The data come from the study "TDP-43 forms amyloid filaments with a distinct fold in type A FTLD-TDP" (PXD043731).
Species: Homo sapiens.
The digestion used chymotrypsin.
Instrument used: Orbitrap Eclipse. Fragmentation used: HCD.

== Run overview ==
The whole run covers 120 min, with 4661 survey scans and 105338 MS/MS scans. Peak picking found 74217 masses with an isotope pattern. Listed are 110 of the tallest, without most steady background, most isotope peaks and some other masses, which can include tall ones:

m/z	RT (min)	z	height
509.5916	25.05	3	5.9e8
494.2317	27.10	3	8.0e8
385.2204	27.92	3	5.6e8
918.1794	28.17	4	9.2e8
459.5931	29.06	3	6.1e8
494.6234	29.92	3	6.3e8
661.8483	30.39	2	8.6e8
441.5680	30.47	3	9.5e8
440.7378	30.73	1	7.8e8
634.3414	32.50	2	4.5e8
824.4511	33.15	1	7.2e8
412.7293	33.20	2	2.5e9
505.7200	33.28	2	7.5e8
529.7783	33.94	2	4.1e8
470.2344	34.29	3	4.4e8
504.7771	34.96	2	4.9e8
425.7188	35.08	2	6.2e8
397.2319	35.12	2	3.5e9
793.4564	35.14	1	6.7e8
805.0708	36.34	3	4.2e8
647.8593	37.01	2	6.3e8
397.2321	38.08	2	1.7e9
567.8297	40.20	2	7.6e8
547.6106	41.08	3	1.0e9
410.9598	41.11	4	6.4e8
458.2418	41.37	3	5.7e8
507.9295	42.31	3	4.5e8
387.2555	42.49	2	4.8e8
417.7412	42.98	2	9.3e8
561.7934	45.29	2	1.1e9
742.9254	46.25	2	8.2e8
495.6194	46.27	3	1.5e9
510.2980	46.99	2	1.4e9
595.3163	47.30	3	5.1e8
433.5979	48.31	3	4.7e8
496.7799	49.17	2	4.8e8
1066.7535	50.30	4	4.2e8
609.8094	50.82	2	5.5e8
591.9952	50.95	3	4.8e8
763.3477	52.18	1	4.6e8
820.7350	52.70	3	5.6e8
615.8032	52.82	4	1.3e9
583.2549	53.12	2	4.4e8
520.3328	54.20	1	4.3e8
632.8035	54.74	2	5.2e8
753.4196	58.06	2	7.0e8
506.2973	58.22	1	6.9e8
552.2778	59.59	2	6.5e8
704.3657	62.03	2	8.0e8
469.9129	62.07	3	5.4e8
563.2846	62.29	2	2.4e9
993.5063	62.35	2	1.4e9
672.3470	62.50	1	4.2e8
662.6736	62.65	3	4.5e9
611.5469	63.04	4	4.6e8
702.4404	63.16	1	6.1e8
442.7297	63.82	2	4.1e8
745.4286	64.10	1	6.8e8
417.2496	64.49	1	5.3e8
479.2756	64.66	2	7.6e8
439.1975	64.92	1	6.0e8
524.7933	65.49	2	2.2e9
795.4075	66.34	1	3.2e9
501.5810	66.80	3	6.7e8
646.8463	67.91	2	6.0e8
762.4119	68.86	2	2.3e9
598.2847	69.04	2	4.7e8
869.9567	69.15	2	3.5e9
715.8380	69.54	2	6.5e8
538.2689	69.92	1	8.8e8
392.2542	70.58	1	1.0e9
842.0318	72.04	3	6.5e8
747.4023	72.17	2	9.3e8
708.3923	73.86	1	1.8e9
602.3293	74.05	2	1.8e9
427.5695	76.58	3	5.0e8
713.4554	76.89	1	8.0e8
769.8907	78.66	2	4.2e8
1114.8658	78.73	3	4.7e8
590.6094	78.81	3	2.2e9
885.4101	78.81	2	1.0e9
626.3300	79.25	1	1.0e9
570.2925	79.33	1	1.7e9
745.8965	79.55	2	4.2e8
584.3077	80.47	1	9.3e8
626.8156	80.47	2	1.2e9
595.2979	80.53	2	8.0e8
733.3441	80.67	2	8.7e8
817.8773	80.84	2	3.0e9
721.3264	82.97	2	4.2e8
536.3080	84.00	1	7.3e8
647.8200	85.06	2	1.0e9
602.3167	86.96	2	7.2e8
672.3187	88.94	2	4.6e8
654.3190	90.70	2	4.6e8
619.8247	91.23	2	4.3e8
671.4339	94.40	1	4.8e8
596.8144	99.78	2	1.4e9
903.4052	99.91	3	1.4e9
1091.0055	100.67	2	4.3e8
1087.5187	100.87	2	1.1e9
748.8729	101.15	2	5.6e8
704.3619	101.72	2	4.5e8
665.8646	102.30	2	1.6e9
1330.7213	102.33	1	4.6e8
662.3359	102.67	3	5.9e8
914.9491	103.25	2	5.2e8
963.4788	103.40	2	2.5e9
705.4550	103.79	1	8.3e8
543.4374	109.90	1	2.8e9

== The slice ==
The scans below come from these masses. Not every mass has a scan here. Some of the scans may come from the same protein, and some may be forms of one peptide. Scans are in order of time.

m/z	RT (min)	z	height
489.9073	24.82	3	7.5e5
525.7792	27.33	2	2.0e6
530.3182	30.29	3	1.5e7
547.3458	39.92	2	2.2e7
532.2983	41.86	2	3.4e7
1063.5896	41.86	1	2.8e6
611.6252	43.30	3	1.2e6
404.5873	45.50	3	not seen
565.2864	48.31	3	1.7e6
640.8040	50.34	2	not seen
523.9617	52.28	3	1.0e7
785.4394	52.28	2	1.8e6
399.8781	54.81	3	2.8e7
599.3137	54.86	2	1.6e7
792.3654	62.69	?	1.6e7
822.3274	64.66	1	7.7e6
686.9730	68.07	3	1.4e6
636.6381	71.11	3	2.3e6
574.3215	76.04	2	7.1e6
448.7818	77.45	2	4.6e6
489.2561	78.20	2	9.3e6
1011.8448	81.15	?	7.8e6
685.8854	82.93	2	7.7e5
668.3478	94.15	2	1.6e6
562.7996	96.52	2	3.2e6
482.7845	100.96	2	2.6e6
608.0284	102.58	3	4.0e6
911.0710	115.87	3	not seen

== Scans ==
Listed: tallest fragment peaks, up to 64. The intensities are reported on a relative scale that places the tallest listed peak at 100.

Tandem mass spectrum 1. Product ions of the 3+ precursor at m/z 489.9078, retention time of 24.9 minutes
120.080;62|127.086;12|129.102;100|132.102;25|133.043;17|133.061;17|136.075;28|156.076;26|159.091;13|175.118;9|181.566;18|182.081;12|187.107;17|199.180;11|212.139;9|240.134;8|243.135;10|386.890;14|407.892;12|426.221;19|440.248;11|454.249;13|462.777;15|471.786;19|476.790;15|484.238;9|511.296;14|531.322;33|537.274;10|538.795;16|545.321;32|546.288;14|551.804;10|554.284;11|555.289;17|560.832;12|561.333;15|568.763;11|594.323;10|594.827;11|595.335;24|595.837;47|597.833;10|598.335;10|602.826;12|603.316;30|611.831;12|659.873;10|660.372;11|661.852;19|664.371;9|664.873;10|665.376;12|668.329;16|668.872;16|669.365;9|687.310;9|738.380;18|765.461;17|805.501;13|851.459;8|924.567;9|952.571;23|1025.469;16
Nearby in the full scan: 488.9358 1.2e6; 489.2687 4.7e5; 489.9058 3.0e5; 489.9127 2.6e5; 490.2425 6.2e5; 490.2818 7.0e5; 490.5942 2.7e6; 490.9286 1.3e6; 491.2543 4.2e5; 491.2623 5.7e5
Best hit: KWQDELNQHNR, 90%
Source protein: Cytosolic endo-beta-N-acetylglucosaminidase (ENGASE, Q8NFI3)
Fragment assignments: y1 (175.12), y3 (426.22), y4 (554.28), y5 (668.33), y8 (1025.47), b5 (687.31), y9-NH3 2+ (568.76), precursor-NH3 3+ (484.24), immonium W (159.09)

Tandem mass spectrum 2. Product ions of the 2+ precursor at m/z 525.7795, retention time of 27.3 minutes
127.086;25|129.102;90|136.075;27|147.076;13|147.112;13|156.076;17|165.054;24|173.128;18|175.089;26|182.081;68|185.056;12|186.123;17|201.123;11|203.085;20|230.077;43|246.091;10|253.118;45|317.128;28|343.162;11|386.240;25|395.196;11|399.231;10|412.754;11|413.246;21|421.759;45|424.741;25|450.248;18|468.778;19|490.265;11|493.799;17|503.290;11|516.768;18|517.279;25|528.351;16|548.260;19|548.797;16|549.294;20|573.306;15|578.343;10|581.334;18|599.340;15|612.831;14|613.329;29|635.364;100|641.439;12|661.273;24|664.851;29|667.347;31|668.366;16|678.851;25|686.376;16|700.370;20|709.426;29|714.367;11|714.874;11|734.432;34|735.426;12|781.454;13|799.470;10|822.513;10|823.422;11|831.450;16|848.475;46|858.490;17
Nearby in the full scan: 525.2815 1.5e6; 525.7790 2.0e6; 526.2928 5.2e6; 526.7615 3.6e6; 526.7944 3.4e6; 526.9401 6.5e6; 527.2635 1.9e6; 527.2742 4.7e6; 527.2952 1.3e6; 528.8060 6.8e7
Best hit: AMNVGKARGF, 99%
Source protein: Pyruvate kinase PKM (PKM, P14618)
Fragment assignments: y4 (450.25), y5 (578.34), y6 (635.36), y7 (734.43), y8 (848.48), y8 2+ (424.74), y9 2+ (490.27), b2 (203.09), b3 (317.13), y8-NH3 (831.45), a2 (175.09)
Probably co-isolated: DNLKKSIAY [z=2] - y1 (182.08), b2 (230.08), y2 (253.12), b3 (343.16), y5 (581.33), y6 (709.43), b7 (799.47), y7 (822.51)

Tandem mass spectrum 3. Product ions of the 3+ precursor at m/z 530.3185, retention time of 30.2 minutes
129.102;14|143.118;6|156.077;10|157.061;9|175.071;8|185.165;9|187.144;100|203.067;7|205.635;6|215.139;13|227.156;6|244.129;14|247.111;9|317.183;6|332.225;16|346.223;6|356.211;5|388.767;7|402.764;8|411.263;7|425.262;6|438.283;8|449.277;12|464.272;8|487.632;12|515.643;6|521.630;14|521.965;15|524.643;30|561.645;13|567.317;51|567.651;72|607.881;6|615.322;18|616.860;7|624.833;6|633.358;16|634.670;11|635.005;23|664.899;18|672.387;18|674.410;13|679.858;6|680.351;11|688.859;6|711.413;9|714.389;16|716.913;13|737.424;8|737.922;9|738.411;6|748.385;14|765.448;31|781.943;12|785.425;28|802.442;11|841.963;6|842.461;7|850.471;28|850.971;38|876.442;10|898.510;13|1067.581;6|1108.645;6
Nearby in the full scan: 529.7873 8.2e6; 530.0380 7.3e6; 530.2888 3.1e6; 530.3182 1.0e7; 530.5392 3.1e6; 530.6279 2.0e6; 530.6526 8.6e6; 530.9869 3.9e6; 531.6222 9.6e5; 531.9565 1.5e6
Best hit: RPRAPIIAVTRNPQ, 99%
Source protein: Pyruvate kinase PKM (PKM, P14618)
Fragment assignments: y2 (244.13), y5 (615.32), y6 (714.39), y7 (785.43), y8 (898.51), y10 (1108.65), b3 2+ (205.64), b6 2+ (346.22), b7 2+ (402.76), b8 2+ (438.28), b4-NH3 (464.27), b6-NH3 (674.41), b11-NH3 2+ (607.88), b12-NH3 2+ (664.90), precursor-NH3 3+ (524.64)

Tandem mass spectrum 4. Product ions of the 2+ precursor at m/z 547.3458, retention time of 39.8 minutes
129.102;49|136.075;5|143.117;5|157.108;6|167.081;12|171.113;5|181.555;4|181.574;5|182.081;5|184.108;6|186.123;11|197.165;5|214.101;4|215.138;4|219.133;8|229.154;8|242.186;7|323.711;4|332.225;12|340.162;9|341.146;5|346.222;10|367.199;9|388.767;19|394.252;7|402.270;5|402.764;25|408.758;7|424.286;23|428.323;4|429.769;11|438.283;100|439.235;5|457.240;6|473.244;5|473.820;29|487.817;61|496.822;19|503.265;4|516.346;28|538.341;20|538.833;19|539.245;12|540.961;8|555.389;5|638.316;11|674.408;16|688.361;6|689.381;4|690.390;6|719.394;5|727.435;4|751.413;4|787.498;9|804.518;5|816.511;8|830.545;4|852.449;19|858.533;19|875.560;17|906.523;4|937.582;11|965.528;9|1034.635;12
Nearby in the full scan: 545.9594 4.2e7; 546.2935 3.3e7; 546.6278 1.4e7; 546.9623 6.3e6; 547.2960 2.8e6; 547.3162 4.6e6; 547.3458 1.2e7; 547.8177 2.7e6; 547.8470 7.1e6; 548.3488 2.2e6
Against scan 3, the neutral mass is about 495.26 Da lighter. Shared peaks include that scan's b6 2+, b7 2+ and b8 2+. Moved by the same mass: scan 3's y6 to 219.13 (y2 here).
Best hit: RPRAPIIAVT, 99%
Source protein: Pyruvate kinase PKM (PKM, P14618)
Fragment assignments: y2 (219.13), y9 (937.58), b6 2+ (346.22), b7 (804.52), b7 2+ (402.76), b8 (875.56), b8 2+ (438.28), b9 2+ (487.82), b6-NH3 (674.41), b7-NH3 (787.50), b7-NH3 2+ (394.25), b8-NH3 (858.53), b8-NH3 2+ (429.77), precursor-H2O 2+ (538.34), precursor-NH3 2+ (538.83), internal-AV-CO (143.12), internal-AV (171.11)

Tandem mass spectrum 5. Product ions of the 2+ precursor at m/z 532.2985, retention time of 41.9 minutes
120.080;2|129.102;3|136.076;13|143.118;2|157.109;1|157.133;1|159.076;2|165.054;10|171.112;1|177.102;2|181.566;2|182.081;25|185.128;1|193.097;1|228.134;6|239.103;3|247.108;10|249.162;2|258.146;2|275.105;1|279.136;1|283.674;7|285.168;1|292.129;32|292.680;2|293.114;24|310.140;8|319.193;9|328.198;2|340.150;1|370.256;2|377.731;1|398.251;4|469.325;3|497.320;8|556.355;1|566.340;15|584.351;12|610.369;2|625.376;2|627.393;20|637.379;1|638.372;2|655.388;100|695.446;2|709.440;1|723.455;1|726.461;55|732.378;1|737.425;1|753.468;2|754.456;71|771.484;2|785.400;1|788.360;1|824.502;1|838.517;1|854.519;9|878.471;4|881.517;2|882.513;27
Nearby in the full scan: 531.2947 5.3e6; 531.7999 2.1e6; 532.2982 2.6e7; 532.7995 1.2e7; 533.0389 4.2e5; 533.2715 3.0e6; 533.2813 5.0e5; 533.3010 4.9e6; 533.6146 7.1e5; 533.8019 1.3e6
Best hit: RQIVSAVQY, 99%
Source protein: Serine/threonine-protein kinase MARK2 (MARK2, Q7KZI7) (or a close relative)
Fragment assignments: y1 (182.08), y2 (310.14), b2 (285.17), b3 (398.25), b4 (497.32), b4 2+ (249.16), b5 (584.35), b5 2+ (292.68), b6 (655.39), b6 2+ (328.20), b7 (754.46), b7 2+ (377.73), b8 (882.51), y2-H2O (292.13), y2-NH3 (293.11), b5-H2O (566.34), b5-H2O 2+ (283.67), b6-H2O (637.38), b6-H2O 2+ (319.19), b7-NH3 (737.43), a3 (370.26), a4 (469.33), a5 (556.36), a6 (627.39), a7 (726.46), a8 (854.52), internal-AV-CO (143.12), internal-SA (159.08), internal-AV (171.11), internal-VQ (228.13), internal-VSA (258.15), immonium Y (136.08)

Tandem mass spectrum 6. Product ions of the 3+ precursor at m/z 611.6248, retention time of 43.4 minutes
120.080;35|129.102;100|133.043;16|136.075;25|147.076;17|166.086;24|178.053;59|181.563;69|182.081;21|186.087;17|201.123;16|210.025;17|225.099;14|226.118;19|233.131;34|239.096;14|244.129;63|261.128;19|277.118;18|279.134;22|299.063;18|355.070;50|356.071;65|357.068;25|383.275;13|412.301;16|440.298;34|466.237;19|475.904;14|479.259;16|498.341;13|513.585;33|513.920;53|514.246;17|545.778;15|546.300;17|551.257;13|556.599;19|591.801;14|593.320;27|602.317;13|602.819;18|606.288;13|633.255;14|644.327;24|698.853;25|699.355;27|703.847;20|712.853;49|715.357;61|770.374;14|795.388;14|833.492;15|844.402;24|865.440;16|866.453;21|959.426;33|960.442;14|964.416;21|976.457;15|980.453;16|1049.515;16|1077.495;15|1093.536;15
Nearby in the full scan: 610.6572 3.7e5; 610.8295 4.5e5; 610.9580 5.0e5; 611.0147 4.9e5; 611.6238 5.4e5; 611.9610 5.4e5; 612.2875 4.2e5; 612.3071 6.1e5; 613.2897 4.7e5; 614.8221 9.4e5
Best hit: RIAVC[+57.0215]DEDKLSHNEF, 99%
Source protein: Double C2-like domain-containing protein alpha (DOC2A, Q14183)
Fragment assignments: y1 (166.09), b4 (440.30), b6 (715.36), b7 (844.40), b8 (959.43), b11 2+ (644.33), b12 2+ (712.85), y2-H2O (277.12), b10-H2O 2+ (591.80), b12-H2O 2+ (703.85), a4 (412.30), immonium F (120.08), immonium C(cam) (133.04)

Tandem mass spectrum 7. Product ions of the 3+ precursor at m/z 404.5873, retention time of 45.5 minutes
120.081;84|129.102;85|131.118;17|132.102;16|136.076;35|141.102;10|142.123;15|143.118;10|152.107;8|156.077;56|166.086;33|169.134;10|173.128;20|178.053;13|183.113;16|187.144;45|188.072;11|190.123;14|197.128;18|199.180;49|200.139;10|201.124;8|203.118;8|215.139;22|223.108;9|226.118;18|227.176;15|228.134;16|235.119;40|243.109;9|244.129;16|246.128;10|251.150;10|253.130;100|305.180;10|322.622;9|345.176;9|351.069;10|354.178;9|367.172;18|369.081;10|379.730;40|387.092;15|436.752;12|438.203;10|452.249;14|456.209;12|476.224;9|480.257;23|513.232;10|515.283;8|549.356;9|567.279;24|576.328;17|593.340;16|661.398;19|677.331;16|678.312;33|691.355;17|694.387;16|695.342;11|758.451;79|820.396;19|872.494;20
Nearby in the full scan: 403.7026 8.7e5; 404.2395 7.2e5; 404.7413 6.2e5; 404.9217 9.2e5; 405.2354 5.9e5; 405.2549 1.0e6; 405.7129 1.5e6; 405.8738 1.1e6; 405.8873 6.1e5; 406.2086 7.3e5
Best hit: LILNPSKRGTL, 99%
Source protein: Serine/threonine-protein kinase MARK2 (MARK2, Q7KZI7)
Fragment assignments: y1 (132.10), y6 (661.40), y7 (758.45), y7 2+ (379.73), y8 (872.49), y8 2+ (436.75), b2 (227.18), y2-H2O (215.14), a2 (199.18)

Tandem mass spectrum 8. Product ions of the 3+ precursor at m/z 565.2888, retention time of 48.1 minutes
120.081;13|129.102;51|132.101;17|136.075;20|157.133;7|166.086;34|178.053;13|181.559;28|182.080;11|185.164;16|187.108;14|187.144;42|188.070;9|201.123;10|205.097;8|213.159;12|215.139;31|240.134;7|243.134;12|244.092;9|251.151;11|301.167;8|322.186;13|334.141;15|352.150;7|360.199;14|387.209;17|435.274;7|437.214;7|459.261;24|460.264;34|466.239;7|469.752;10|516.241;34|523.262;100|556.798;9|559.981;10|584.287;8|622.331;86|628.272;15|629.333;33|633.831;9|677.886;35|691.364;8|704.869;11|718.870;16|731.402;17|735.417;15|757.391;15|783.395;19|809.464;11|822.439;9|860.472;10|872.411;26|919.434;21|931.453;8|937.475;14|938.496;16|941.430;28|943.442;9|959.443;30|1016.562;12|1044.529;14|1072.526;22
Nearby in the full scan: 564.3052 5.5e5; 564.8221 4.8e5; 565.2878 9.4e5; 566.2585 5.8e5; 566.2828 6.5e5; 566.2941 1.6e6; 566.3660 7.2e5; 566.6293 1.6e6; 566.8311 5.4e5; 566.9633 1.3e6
Best hit: TREEIQDSLVGQRY, 99%
Source protein: Serine/threonine-protein kinase MARK2 (MARK2, Q7KZI7)
Fragment assignments: y1 (182.08), y3 (466.24), y4 (523.26), y5 (622.33), y6 (735.42), y8 (937.48), b4 (516.24), b6 (757.39), b7 (872.41), b8 (959.44), b9 (1072.53), b8-H2O (941.43), a8 (931.45), a9 (1044.53), immonium Y (136.08)

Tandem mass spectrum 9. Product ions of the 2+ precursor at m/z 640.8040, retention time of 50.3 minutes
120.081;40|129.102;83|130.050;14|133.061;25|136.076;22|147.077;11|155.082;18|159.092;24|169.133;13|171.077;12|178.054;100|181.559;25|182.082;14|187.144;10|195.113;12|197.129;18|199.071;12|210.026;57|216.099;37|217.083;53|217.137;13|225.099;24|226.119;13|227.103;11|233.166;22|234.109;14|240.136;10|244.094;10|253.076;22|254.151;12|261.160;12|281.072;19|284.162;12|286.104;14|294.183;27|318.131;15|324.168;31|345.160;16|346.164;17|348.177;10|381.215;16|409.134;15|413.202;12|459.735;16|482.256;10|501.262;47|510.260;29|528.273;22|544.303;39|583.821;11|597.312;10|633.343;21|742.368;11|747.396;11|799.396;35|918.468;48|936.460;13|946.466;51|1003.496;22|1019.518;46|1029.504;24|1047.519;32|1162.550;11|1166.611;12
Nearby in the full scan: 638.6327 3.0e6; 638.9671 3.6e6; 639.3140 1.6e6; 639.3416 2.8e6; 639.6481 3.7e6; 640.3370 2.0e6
Best hit: TGWRPGSGFTNT, 99%
Source protein: Pyruvate kinase PKM (PKM, P14618)
Fragment assignments: y2 (234.11), y9 (936.46), b3 (345.16), b4 (501.26), b7 (742.37), b8 (799.40), b9 (946.47), b10 (1047.52), y2-H2O (216.10), y2-NH3 (217.08), y3-NH3 (318.13), y9-H2O (918.47), y9-H2O 2+ (459.74), y11-NH3 (1162.55), b10-H2O (1029.50), a10 (1019.52), immonium F (120.08), immonium W (159.09)

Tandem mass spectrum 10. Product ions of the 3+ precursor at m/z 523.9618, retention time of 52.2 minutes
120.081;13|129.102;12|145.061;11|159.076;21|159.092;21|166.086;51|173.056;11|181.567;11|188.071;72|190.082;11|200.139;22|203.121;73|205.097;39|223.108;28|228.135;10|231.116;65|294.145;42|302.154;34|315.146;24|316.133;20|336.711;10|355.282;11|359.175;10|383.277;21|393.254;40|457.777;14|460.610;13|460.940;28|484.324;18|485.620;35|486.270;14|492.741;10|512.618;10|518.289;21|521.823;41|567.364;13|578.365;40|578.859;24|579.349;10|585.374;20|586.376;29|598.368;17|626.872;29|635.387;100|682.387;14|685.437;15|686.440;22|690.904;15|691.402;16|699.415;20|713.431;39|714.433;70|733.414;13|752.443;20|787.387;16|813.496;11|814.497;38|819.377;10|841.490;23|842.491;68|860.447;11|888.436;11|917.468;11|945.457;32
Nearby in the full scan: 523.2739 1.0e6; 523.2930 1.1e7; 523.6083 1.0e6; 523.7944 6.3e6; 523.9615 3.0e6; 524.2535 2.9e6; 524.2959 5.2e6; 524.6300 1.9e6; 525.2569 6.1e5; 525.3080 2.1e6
Best hit: DGQNLKELRERVL, 99%
Source protein: Serine/threonine-protein kinase MARK2 (MARK2, Q7KZI7) (or a close relative)
Fragment assignments: y5 2+ (336.71), y6 2+ (393.25), y7 2+ (457.78), y8 2+ (521.82), y9 2+ (578.37), y10 2+ (635.39), y11 2+ (699.42), y12 3+ (485.62), b2 (173.06), y10-NH3 2+ (626.87), y11-NH3 2+ (690.90), a2 (145.06), precursor-NH3 3+ (518.29), y11-NH3 2+ M+1 (691.40)

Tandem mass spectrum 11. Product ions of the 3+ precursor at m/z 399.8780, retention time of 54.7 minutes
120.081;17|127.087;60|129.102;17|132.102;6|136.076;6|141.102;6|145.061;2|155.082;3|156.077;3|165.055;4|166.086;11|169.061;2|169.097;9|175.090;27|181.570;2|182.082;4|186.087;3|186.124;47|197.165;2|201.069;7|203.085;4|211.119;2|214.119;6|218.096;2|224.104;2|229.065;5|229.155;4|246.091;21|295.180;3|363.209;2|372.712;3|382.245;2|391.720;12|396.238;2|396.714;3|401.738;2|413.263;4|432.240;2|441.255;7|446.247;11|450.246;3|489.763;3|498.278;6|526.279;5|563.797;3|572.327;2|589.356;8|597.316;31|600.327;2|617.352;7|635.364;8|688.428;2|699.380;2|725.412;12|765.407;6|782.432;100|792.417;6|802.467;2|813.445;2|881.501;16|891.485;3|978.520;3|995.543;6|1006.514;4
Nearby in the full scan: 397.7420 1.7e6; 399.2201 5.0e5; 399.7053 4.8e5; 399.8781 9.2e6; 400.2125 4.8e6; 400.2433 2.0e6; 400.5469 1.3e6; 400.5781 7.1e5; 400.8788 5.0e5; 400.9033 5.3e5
Relative to scan 2, this peptide measures about 147.07 Da heavier. Recurring here: that scan's b2. Moved by the same mass: that scan's y4 to 597.32 (y5 here), y5 to 725.41 (y6 here), y6 to 782.43 (y7 here), y7 to 881.50 (y8 here), y8 to 995.54 (y9 here).
Best hit: AMNVGKARGFF, 99%
Source protein: Pyruvate kinase PKM (PKM, P14618)
Fragment assignments: y1 (166.09), y4 (526.28), y5 (597.32), y6 (725.41), y6 2+ (363.21), y7 (782.43), y7 2+ (391.72), y8 (881.50), y8 2+ (441.26), y9 (995.54), y9 2+ (498.28), y10 2+ (563.80), b2 (203.09), y7-NH3 (765.41), y9-NH3 (978.52), y9-NH3 2+ (489.76), a2 (175.09), internal-GK (186.12), internal-NV (214.12), internal-MN-CO (218.10), internal-MN (246.09), internal-GKAR (413.26), immonium F (120.08)

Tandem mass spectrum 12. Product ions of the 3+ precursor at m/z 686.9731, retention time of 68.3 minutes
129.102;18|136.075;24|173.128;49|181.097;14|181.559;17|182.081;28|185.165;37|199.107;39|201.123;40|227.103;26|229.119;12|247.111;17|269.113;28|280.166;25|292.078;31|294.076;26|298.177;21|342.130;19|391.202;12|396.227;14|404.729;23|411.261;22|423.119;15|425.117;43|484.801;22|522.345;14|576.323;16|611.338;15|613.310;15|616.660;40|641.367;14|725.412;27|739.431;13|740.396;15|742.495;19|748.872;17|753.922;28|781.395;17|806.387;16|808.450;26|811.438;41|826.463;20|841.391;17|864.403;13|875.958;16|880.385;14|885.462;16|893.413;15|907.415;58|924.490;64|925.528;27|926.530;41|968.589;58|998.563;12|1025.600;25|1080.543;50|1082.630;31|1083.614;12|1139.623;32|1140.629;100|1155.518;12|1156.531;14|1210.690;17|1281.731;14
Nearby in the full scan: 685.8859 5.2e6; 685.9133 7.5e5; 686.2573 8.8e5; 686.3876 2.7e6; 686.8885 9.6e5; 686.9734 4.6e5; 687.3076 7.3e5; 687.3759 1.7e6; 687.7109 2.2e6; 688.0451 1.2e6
Best hit: GGMSDDSPGRELPRPEMPM, 90%
Source protein: Cytosolic endo-beta-N-acetylglucosaminidase (ENGASE, Q8NFI3)
Fragment assignments: y2 (247.11), y13 2+ (748.87), y14 2+ (806.39), y16 2+ (907.42), b16 2+ (841.39)

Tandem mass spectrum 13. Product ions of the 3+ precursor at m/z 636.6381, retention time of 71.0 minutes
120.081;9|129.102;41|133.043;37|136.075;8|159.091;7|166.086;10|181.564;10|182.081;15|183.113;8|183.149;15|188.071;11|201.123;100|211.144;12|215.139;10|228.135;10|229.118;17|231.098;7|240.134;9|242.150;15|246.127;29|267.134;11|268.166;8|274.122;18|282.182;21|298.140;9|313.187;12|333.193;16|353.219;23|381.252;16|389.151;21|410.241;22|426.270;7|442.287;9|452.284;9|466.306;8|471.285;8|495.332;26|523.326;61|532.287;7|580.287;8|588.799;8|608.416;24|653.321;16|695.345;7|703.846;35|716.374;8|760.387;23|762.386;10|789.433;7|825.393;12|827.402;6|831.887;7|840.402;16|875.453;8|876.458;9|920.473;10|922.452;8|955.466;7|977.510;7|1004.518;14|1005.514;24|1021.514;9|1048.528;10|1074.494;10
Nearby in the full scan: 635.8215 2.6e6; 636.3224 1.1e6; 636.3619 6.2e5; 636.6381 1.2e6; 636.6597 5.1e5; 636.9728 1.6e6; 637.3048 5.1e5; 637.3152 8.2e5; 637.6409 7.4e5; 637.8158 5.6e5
Best hit: DLC[+57.0215]LTEQQMKEAQKW, 99%
Source protein: Large ribosomal subunit protein bL19m (MRPL19, P49406)
Fragment assignments: y2 (333.19), y4 (532.29), y6 (789.43), y7 (920.47), y8 (1048.53), y9 2+ (588.80), y10 2+ (653.32), y11 2+ (703.85), y12 2+ (760.39), y13 2+ (840.40), b2 (229.12), b3 (389.15), y9-NH3 2+ (580.29), y13-NH3 2+ (831.89), a2 (201.12), immonium C(cam) (133.04), immonium W (159.09)

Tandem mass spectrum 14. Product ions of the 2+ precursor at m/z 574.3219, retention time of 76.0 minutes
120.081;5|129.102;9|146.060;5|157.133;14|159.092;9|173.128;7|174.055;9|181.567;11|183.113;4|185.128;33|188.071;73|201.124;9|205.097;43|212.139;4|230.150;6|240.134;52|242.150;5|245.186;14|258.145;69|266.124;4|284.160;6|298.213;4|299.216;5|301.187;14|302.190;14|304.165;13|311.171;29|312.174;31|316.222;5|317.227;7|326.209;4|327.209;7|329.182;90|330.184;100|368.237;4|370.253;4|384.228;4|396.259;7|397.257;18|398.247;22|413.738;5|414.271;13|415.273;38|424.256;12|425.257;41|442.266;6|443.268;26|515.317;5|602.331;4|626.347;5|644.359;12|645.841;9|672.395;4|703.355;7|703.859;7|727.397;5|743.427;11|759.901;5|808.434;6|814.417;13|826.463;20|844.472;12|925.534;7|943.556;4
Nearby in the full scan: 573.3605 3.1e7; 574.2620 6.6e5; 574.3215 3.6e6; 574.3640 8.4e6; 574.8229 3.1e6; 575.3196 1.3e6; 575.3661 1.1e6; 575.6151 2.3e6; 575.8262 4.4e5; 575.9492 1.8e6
Best hit: ATKTLEVTVW, 95%
Source protein: Double C2-like domain-containing protein alpha (DOC2A, Q14183)
Fragment assignments: y1 (205.10), y2 (304.17), b3 (301.19), b5 (515.32), b6 (644.36), b7 (743.43), b8 (844.47), b9 (943.56), b3-NH3 (284.16), b4-H2O (384.23), b6-H2O (626.35), b8-H2O (826.46), b8-H2O 2+ (413.74), b9-H2O (925.53), immonium W (159.09)

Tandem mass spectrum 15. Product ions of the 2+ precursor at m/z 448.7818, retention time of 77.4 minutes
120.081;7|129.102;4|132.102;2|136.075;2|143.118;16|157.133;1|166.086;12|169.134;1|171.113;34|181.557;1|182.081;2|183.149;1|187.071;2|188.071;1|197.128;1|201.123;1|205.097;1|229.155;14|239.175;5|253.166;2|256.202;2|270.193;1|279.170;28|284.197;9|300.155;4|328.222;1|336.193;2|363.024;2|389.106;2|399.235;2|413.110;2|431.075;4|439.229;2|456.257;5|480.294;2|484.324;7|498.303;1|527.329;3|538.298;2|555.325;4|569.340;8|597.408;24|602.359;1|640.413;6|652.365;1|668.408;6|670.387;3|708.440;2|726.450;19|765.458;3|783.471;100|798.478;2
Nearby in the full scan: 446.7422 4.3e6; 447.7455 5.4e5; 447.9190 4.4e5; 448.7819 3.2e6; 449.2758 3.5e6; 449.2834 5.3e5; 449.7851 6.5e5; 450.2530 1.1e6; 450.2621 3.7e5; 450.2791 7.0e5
Best hit: IGEIRVPL, 99%
Source protein: Double C2-like domain-containing protein alpha (DOC2A, Q14183)
Fragment assignments: y1 (132.10), y2 (229.16), y3 (328.22), y4 (484.32), y5 (597.41), y6 (726.45), y7 (783.47), b2 (171.11), b3 (300.16), b5 (569.34), b6 (668.41), b7 (765.46), y6-H2O (708.44), a2 (143.12), a6 (640.41), internal-VP-CO (169.13), internal-GE (187.07), internal-VP (197.13), internal-IR (270.19), internal-EIR (399.24), internal-GEIR (456.26), internal-EIRV (498.30)

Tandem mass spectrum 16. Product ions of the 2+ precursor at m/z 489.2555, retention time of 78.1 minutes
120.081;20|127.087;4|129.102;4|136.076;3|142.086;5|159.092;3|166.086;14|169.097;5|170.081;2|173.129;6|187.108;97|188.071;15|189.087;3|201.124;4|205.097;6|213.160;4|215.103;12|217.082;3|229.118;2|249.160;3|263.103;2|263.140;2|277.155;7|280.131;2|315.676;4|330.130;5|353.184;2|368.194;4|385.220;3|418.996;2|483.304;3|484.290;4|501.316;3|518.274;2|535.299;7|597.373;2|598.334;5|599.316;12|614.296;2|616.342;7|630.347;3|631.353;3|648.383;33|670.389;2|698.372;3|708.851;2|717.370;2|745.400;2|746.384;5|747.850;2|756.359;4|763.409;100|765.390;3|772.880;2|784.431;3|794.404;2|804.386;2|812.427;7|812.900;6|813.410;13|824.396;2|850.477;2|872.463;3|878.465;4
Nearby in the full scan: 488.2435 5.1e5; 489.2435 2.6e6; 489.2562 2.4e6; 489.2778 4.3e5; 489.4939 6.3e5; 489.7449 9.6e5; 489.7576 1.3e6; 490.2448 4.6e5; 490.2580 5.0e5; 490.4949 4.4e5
Best hit: DVDLRVNF, 99%
Source protein: Pyruvate kinase PKM (PKM, P14618)
Fragment assignments: y1 (166.09), y2 (280.13), y4 (535.30), y5 (648.38), y6 (763.41), b2 (215.10), b3 (330.13), b5 (599.32), b7 (812.43), y2-NH3 (263.10), y4-NH3 (518.27), y5-NH3 (631.35), y6-H2O (745.40), y6-NH3 (746.38), a2 (187.11), a7 (784.43), internal-DL-CO (201.12), internal-DL (229.12), internal-DLR (385.22), internal-LRVN (483.30), internal-VDLR (484.29), immonium F (120.08)

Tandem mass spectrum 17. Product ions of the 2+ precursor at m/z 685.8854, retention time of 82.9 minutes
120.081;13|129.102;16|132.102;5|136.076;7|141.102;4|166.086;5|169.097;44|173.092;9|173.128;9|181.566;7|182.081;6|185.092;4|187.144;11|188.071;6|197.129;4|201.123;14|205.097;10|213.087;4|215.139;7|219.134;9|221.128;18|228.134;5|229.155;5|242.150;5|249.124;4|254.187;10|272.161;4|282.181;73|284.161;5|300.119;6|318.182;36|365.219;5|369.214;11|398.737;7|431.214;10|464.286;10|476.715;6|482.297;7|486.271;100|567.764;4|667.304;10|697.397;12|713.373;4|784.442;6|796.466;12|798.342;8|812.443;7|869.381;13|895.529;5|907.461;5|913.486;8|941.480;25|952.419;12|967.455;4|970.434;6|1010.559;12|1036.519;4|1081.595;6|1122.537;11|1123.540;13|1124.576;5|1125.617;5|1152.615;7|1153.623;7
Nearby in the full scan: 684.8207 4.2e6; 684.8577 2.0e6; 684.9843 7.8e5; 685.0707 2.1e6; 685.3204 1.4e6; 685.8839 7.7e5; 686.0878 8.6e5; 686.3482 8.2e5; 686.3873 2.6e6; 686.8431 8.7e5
Best hit: RLGEIQVVDAASL, 90%
Source protein: Cytosolic endo-beta-N-acetylglucosaminidase (ENGASE, Q8NFI3)
Fragment assignments: y1 (132.10), y2 (219.13), b6 (697.40), b7 (796.47), b7 2+ (398.74), b8 (895.53), b9 (1010.56), b10 (1081.60), y2-H2O (201.12), y3-H2O (272.16)

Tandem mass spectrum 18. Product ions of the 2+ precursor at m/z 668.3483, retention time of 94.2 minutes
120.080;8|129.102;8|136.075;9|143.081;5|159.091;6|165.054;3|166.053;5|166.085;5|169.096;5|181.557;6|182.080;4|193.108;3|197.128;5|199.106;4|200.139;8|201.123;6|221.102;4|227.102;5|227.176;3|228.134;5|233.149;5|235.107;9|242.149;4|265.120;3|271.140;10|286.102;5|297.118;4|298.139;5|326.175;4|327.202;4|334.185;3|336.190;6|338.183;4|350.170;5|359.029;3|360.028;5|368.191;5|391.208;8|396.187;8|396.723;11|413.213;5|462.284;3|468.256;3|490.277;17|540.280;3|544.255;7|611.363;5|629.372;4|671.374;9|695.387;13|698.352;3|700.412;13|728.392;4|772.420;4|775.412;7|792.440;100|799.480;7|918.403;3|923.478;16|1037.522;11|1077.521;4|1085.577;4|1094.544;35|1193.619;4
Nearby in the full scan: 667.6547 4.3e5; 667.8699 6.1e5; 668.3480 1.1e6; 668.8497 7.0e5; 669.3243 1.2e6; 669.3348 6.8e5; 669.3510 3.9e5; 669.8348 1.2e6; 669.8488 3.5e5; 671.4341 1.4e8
Best hit: AAVGNMPPFLRY, 99%
Source protein: Cytosolic endo-beta-N-acetylglucosaminidase (ENGASE, Q8NFI3)
Fragment assignments: y1 (182.08), y2 (338.18), y5 (695.39), y6 (792.44), y6 2+ (396.72), y7 (923.48), y8 (1037.52), y9 (1094.54), y10 (1193.62), b2 (143.08), b3 (242.15), b5 (413.21), b6 (544.26), y6-NH3 (775.41), y9-NH3 (1077.52), b5-NH3 (396.19), internal-AVG (228.13), internal-VGN (271.14), internal-PPFLR (611.36), immonium F (120.08), immonium Y (136.08)

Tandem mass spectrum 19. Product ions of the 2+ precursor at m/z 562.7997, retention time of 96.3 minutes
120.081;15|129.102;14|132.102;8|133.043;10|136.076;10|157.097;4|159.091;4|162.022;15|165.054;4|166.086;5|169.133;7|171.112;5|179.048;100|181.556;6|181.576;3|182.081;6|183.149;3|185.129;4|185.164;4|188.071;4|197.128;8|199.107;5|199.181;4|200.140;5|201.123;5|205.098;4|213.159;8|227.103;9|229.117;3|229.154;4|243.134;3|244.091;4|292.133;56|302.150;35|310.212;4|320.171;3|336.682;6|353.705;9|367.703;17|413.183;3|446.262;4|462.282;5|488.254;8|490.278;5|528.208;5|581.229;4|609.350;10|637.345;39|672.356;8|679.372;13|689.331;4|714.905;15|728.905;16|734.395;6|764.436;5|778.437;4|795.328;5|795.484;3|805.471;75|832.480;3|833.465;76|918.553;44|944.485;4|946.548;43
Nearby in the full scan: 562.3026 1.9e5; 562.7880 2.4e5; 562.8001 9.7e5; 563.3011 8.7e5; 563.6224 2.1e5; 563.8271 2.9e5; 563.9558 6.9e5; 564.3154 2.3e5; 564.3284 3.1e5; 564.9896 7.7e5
Best hit: YRGIFPVLC[+57.0215], 99%
Source protein: Pyruvate kinase PKM (PKM, P14618)
Fragment assignments: y1 (179.05), y2 (292.13), y4 (488.25), b2 (320.17), b4 (490.28), b5 (637.35), b6 (734.40), b6 2+ (367.70), b7 (833.47), b8 (946.55), a4 (462.28), a5 (609.35), a7 (805.47), a8 (918.55), internal-PV-CO (169.13), internal-GI (171.11), internal-VL-CO (185.16), internal-PV (197.13), internal-VL (213.16), internal-PVL (310.21), immonium F (120.08), immonium C(cam) (133.04), immonium Y (136.08)

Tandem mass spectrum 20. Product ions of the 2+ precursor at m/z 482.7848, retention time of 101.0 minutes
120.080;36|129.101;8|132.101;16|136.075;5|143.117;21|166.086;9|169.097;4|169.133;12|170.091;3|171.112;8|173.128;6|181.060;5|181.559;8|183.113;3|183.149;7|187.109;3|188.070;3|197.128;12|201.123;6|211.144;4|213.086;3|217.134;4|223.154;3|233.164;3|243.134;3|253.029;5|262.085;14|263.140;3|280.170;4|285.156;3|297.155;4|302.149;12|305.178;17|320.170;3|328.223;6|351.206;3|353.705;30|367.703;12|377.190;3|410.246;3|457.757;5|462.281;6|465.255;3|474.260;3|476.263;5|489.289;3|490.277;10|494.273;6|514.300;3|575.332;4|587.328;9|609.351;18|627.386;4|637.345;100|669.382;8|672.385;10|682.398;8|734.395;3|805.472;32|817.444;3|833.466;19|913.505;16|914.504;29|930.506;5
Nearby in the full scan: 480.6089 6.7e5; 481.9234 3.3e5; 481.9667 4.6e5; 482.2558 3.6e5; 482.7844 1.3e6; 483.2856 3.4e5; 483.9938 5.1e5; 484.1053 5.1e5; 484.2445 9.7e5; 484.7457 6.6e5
Relative to scan 19, this peptide measures about 160.03 Da lighter. Shared peaks include that scan's b2, b4, b5, b6, b6 2+ and b7. Shifted by that mass: that scan's y2 to 132.10 (y1 here), y4 to 328.22 (y3 here).
Best hit: YRGIFPVL, 85%
Source protein: Pyruvate kinase PKM (PKM, P14618)
Fragment assignments: y1 (132.10), y3 (328.22), b2 (320.17), b3 (377.19), b4 (490.28), b5 (637.35), b6 (734.40), b6 2+ (367.70), b7 (833.47), a4 (462.28), a5 (609.35), a7 (805.47), immonium F (120.08), immonium Y (136.08)

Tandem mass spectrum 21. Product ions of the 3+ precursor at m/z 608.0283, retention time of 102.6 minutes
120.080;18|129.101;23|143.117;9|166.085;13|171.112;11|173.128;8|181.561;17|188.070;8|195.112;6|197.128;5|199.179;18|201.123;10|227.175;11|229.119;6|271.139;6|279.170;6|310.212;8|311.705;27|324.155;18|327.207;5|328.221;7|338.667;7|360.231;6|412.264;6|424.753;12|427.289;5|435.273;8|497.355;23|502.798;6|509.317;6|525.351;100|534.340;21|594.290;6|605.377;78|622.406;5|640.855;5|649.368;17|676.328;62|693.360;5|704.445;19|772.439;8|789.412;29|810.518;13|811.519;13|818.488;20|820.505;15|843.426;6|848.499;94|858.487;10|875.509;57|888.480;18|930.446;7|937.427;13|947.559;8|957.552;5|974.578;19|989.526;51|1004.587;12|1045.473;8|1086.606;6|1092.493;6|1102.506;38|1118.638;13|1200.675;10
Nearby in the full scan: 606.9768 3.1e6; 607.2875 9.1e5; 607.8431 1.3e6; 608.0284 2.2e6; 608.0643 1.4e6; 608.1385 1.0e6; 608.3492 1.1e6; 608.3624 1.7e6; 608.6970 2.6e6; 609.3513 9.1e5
Best hit: VRGVIPPEVGNVAVRLF, 99%
Source protein: Cytosolic endo-beta-N-acetylglucosaminidase (ENGASE, Q8NFI3)
Fragment assignments: y1 (166.09), y2 (279.17), y3 (435.27), y4 (534.34), y5 (605.38), y6 (704.45), y7 (818.49), y8 (875.51), y9 (974.58), y11 (1200.68), y12 2+ (649.37), b4 (412.26), b5 (525.35), b6 (622.41), b6 2+ (311.71), b7 2+ (360.23), b8 (848.50), b8 2+ (424.75), b9 (947.56), b10 (1004.59), b10 2+ (502.80), b11 (1118.64), y8-NH3 (858.49), y9-NH3 (957.55), y12-NH3 2+ (640.86), b2-NH3 2+ (120.08), a5 (497.36), a8 (820.51), internal-VA-CO (143.12), internal-VA (171.11), internal-PP (195.11), internal-EV-CO (201.12), internal-EV (229.12), internal-VGN (271.14), internal-VIP (310.21), internal-PPE (324.16), internal-PPEVGN (594.29)

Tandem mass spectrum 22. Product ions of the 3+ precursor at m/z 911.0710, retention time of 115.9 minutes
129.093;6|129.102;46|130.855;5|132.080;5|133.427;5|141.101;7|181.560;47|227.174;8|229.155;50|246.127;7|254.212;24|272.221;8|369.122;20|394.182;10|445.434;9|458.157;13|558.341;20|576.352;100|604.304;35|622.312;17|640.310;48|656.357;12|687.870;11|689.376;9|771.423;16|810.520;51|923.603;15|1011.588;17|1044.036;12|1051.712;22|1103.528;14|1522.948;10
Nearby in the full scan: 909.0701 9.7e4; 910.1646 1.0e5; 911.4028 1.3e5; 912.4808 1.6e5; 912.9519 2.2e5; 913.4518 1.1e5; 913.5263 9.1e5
Best hit: unknown

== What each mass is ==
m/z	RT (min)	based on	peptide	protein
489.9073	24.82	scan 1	KWQDELNQHNR	ENGASE
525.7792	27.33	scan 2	AMNVGKARGF	PKM
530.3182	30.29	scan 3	RPRAPIIAVTRNPQ	PKM
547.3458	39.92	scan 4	RPRAPIIAVT	PKM
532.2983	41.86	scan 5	RQIVSAVQY	MARK2 (or a close relative)
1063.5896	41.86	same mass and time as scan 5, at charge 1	RQIVSAVQY	MARK2 (or a close relative)
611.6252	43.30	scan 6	RIAVC[+57.0215]DEDKLSHNEF	DOC2A
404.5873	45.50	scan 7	LILNPSKRGTL	MARK2
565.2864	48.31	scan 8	TREEIQDSLVGQRY	MARK2
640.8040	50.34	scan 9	TGWRPGSGFTNT	PKM
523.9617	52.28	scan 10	DGQNLKELRERVL	MARK2 (or a close relative)
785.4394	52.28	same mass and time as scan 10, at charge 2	DGQNLKELRERVL	MARK2 (or a close relative)
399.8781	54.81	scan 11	AMNVGKARGFF	PKM
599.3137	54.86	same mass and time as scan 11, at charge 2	AMNVGKARGFF	PKM
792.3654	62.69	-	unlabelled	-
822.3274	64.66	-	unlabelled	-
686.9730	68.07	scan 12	GGMSDDSPGRELPRPEMPM	ENGASE
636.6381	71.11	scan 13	DLC[+57.0215]LTEQQMKEAQKW	MRPL19
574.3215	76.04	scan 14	ATKTLEVTVW	DOC2A
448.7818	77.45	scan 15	IGEIRVPL	DOC2A
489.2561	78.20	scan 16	DVDLRVNF	PKM
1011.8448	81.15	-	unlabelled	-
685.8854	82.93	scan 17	RLGEIQVVDAASL	ENGASE
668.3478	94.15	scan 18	AAVGNMPPFLRY	ENGASE
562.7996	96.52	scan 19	YRGIFPVLC[+57.0215]	PKM
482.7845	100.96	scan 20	YRGIFPVL	PKM
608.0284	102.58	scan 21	VRGVIPPEVGNVAVRLF	ENGASE
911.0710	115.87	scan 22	unlabelled	-

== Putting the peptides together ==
- Scans 1, 12, 17, 18 and 21: 5 peptides of Cytosolic endo-beta-N-acetylglucosaminidase (ENGASE, Q8NFI3). These scans cover residues 243-254, 281-291, 467-483, 600-612 and 667-685 of its 743 residues.
- Scans 2, 3, 4, 9, 11, 16, 19 and 20: 8 peptides of Pyruvate kinase PKM (PKM, P14618). These scans cover residues 445-458, 466-474, 485-503 and 513-524 of its 531 residues.
- Scans 5, 7, 8 and 10: 4 peptides of Serine/threonine-protein kinase MARK2 (MARK2, Q7KZI7). These scans cover residues 157-165, 251-263, 285-295 and 338-351 of its 788 residues. 2 of the peptides could also come from a close relative.
- Scans 6, 14 and 15: 3 peptides of Double C2-like domain-containing protein alpha (DOC2A, Q14183). These scans cover residues 176-198 and 332-341 of its 400 residues.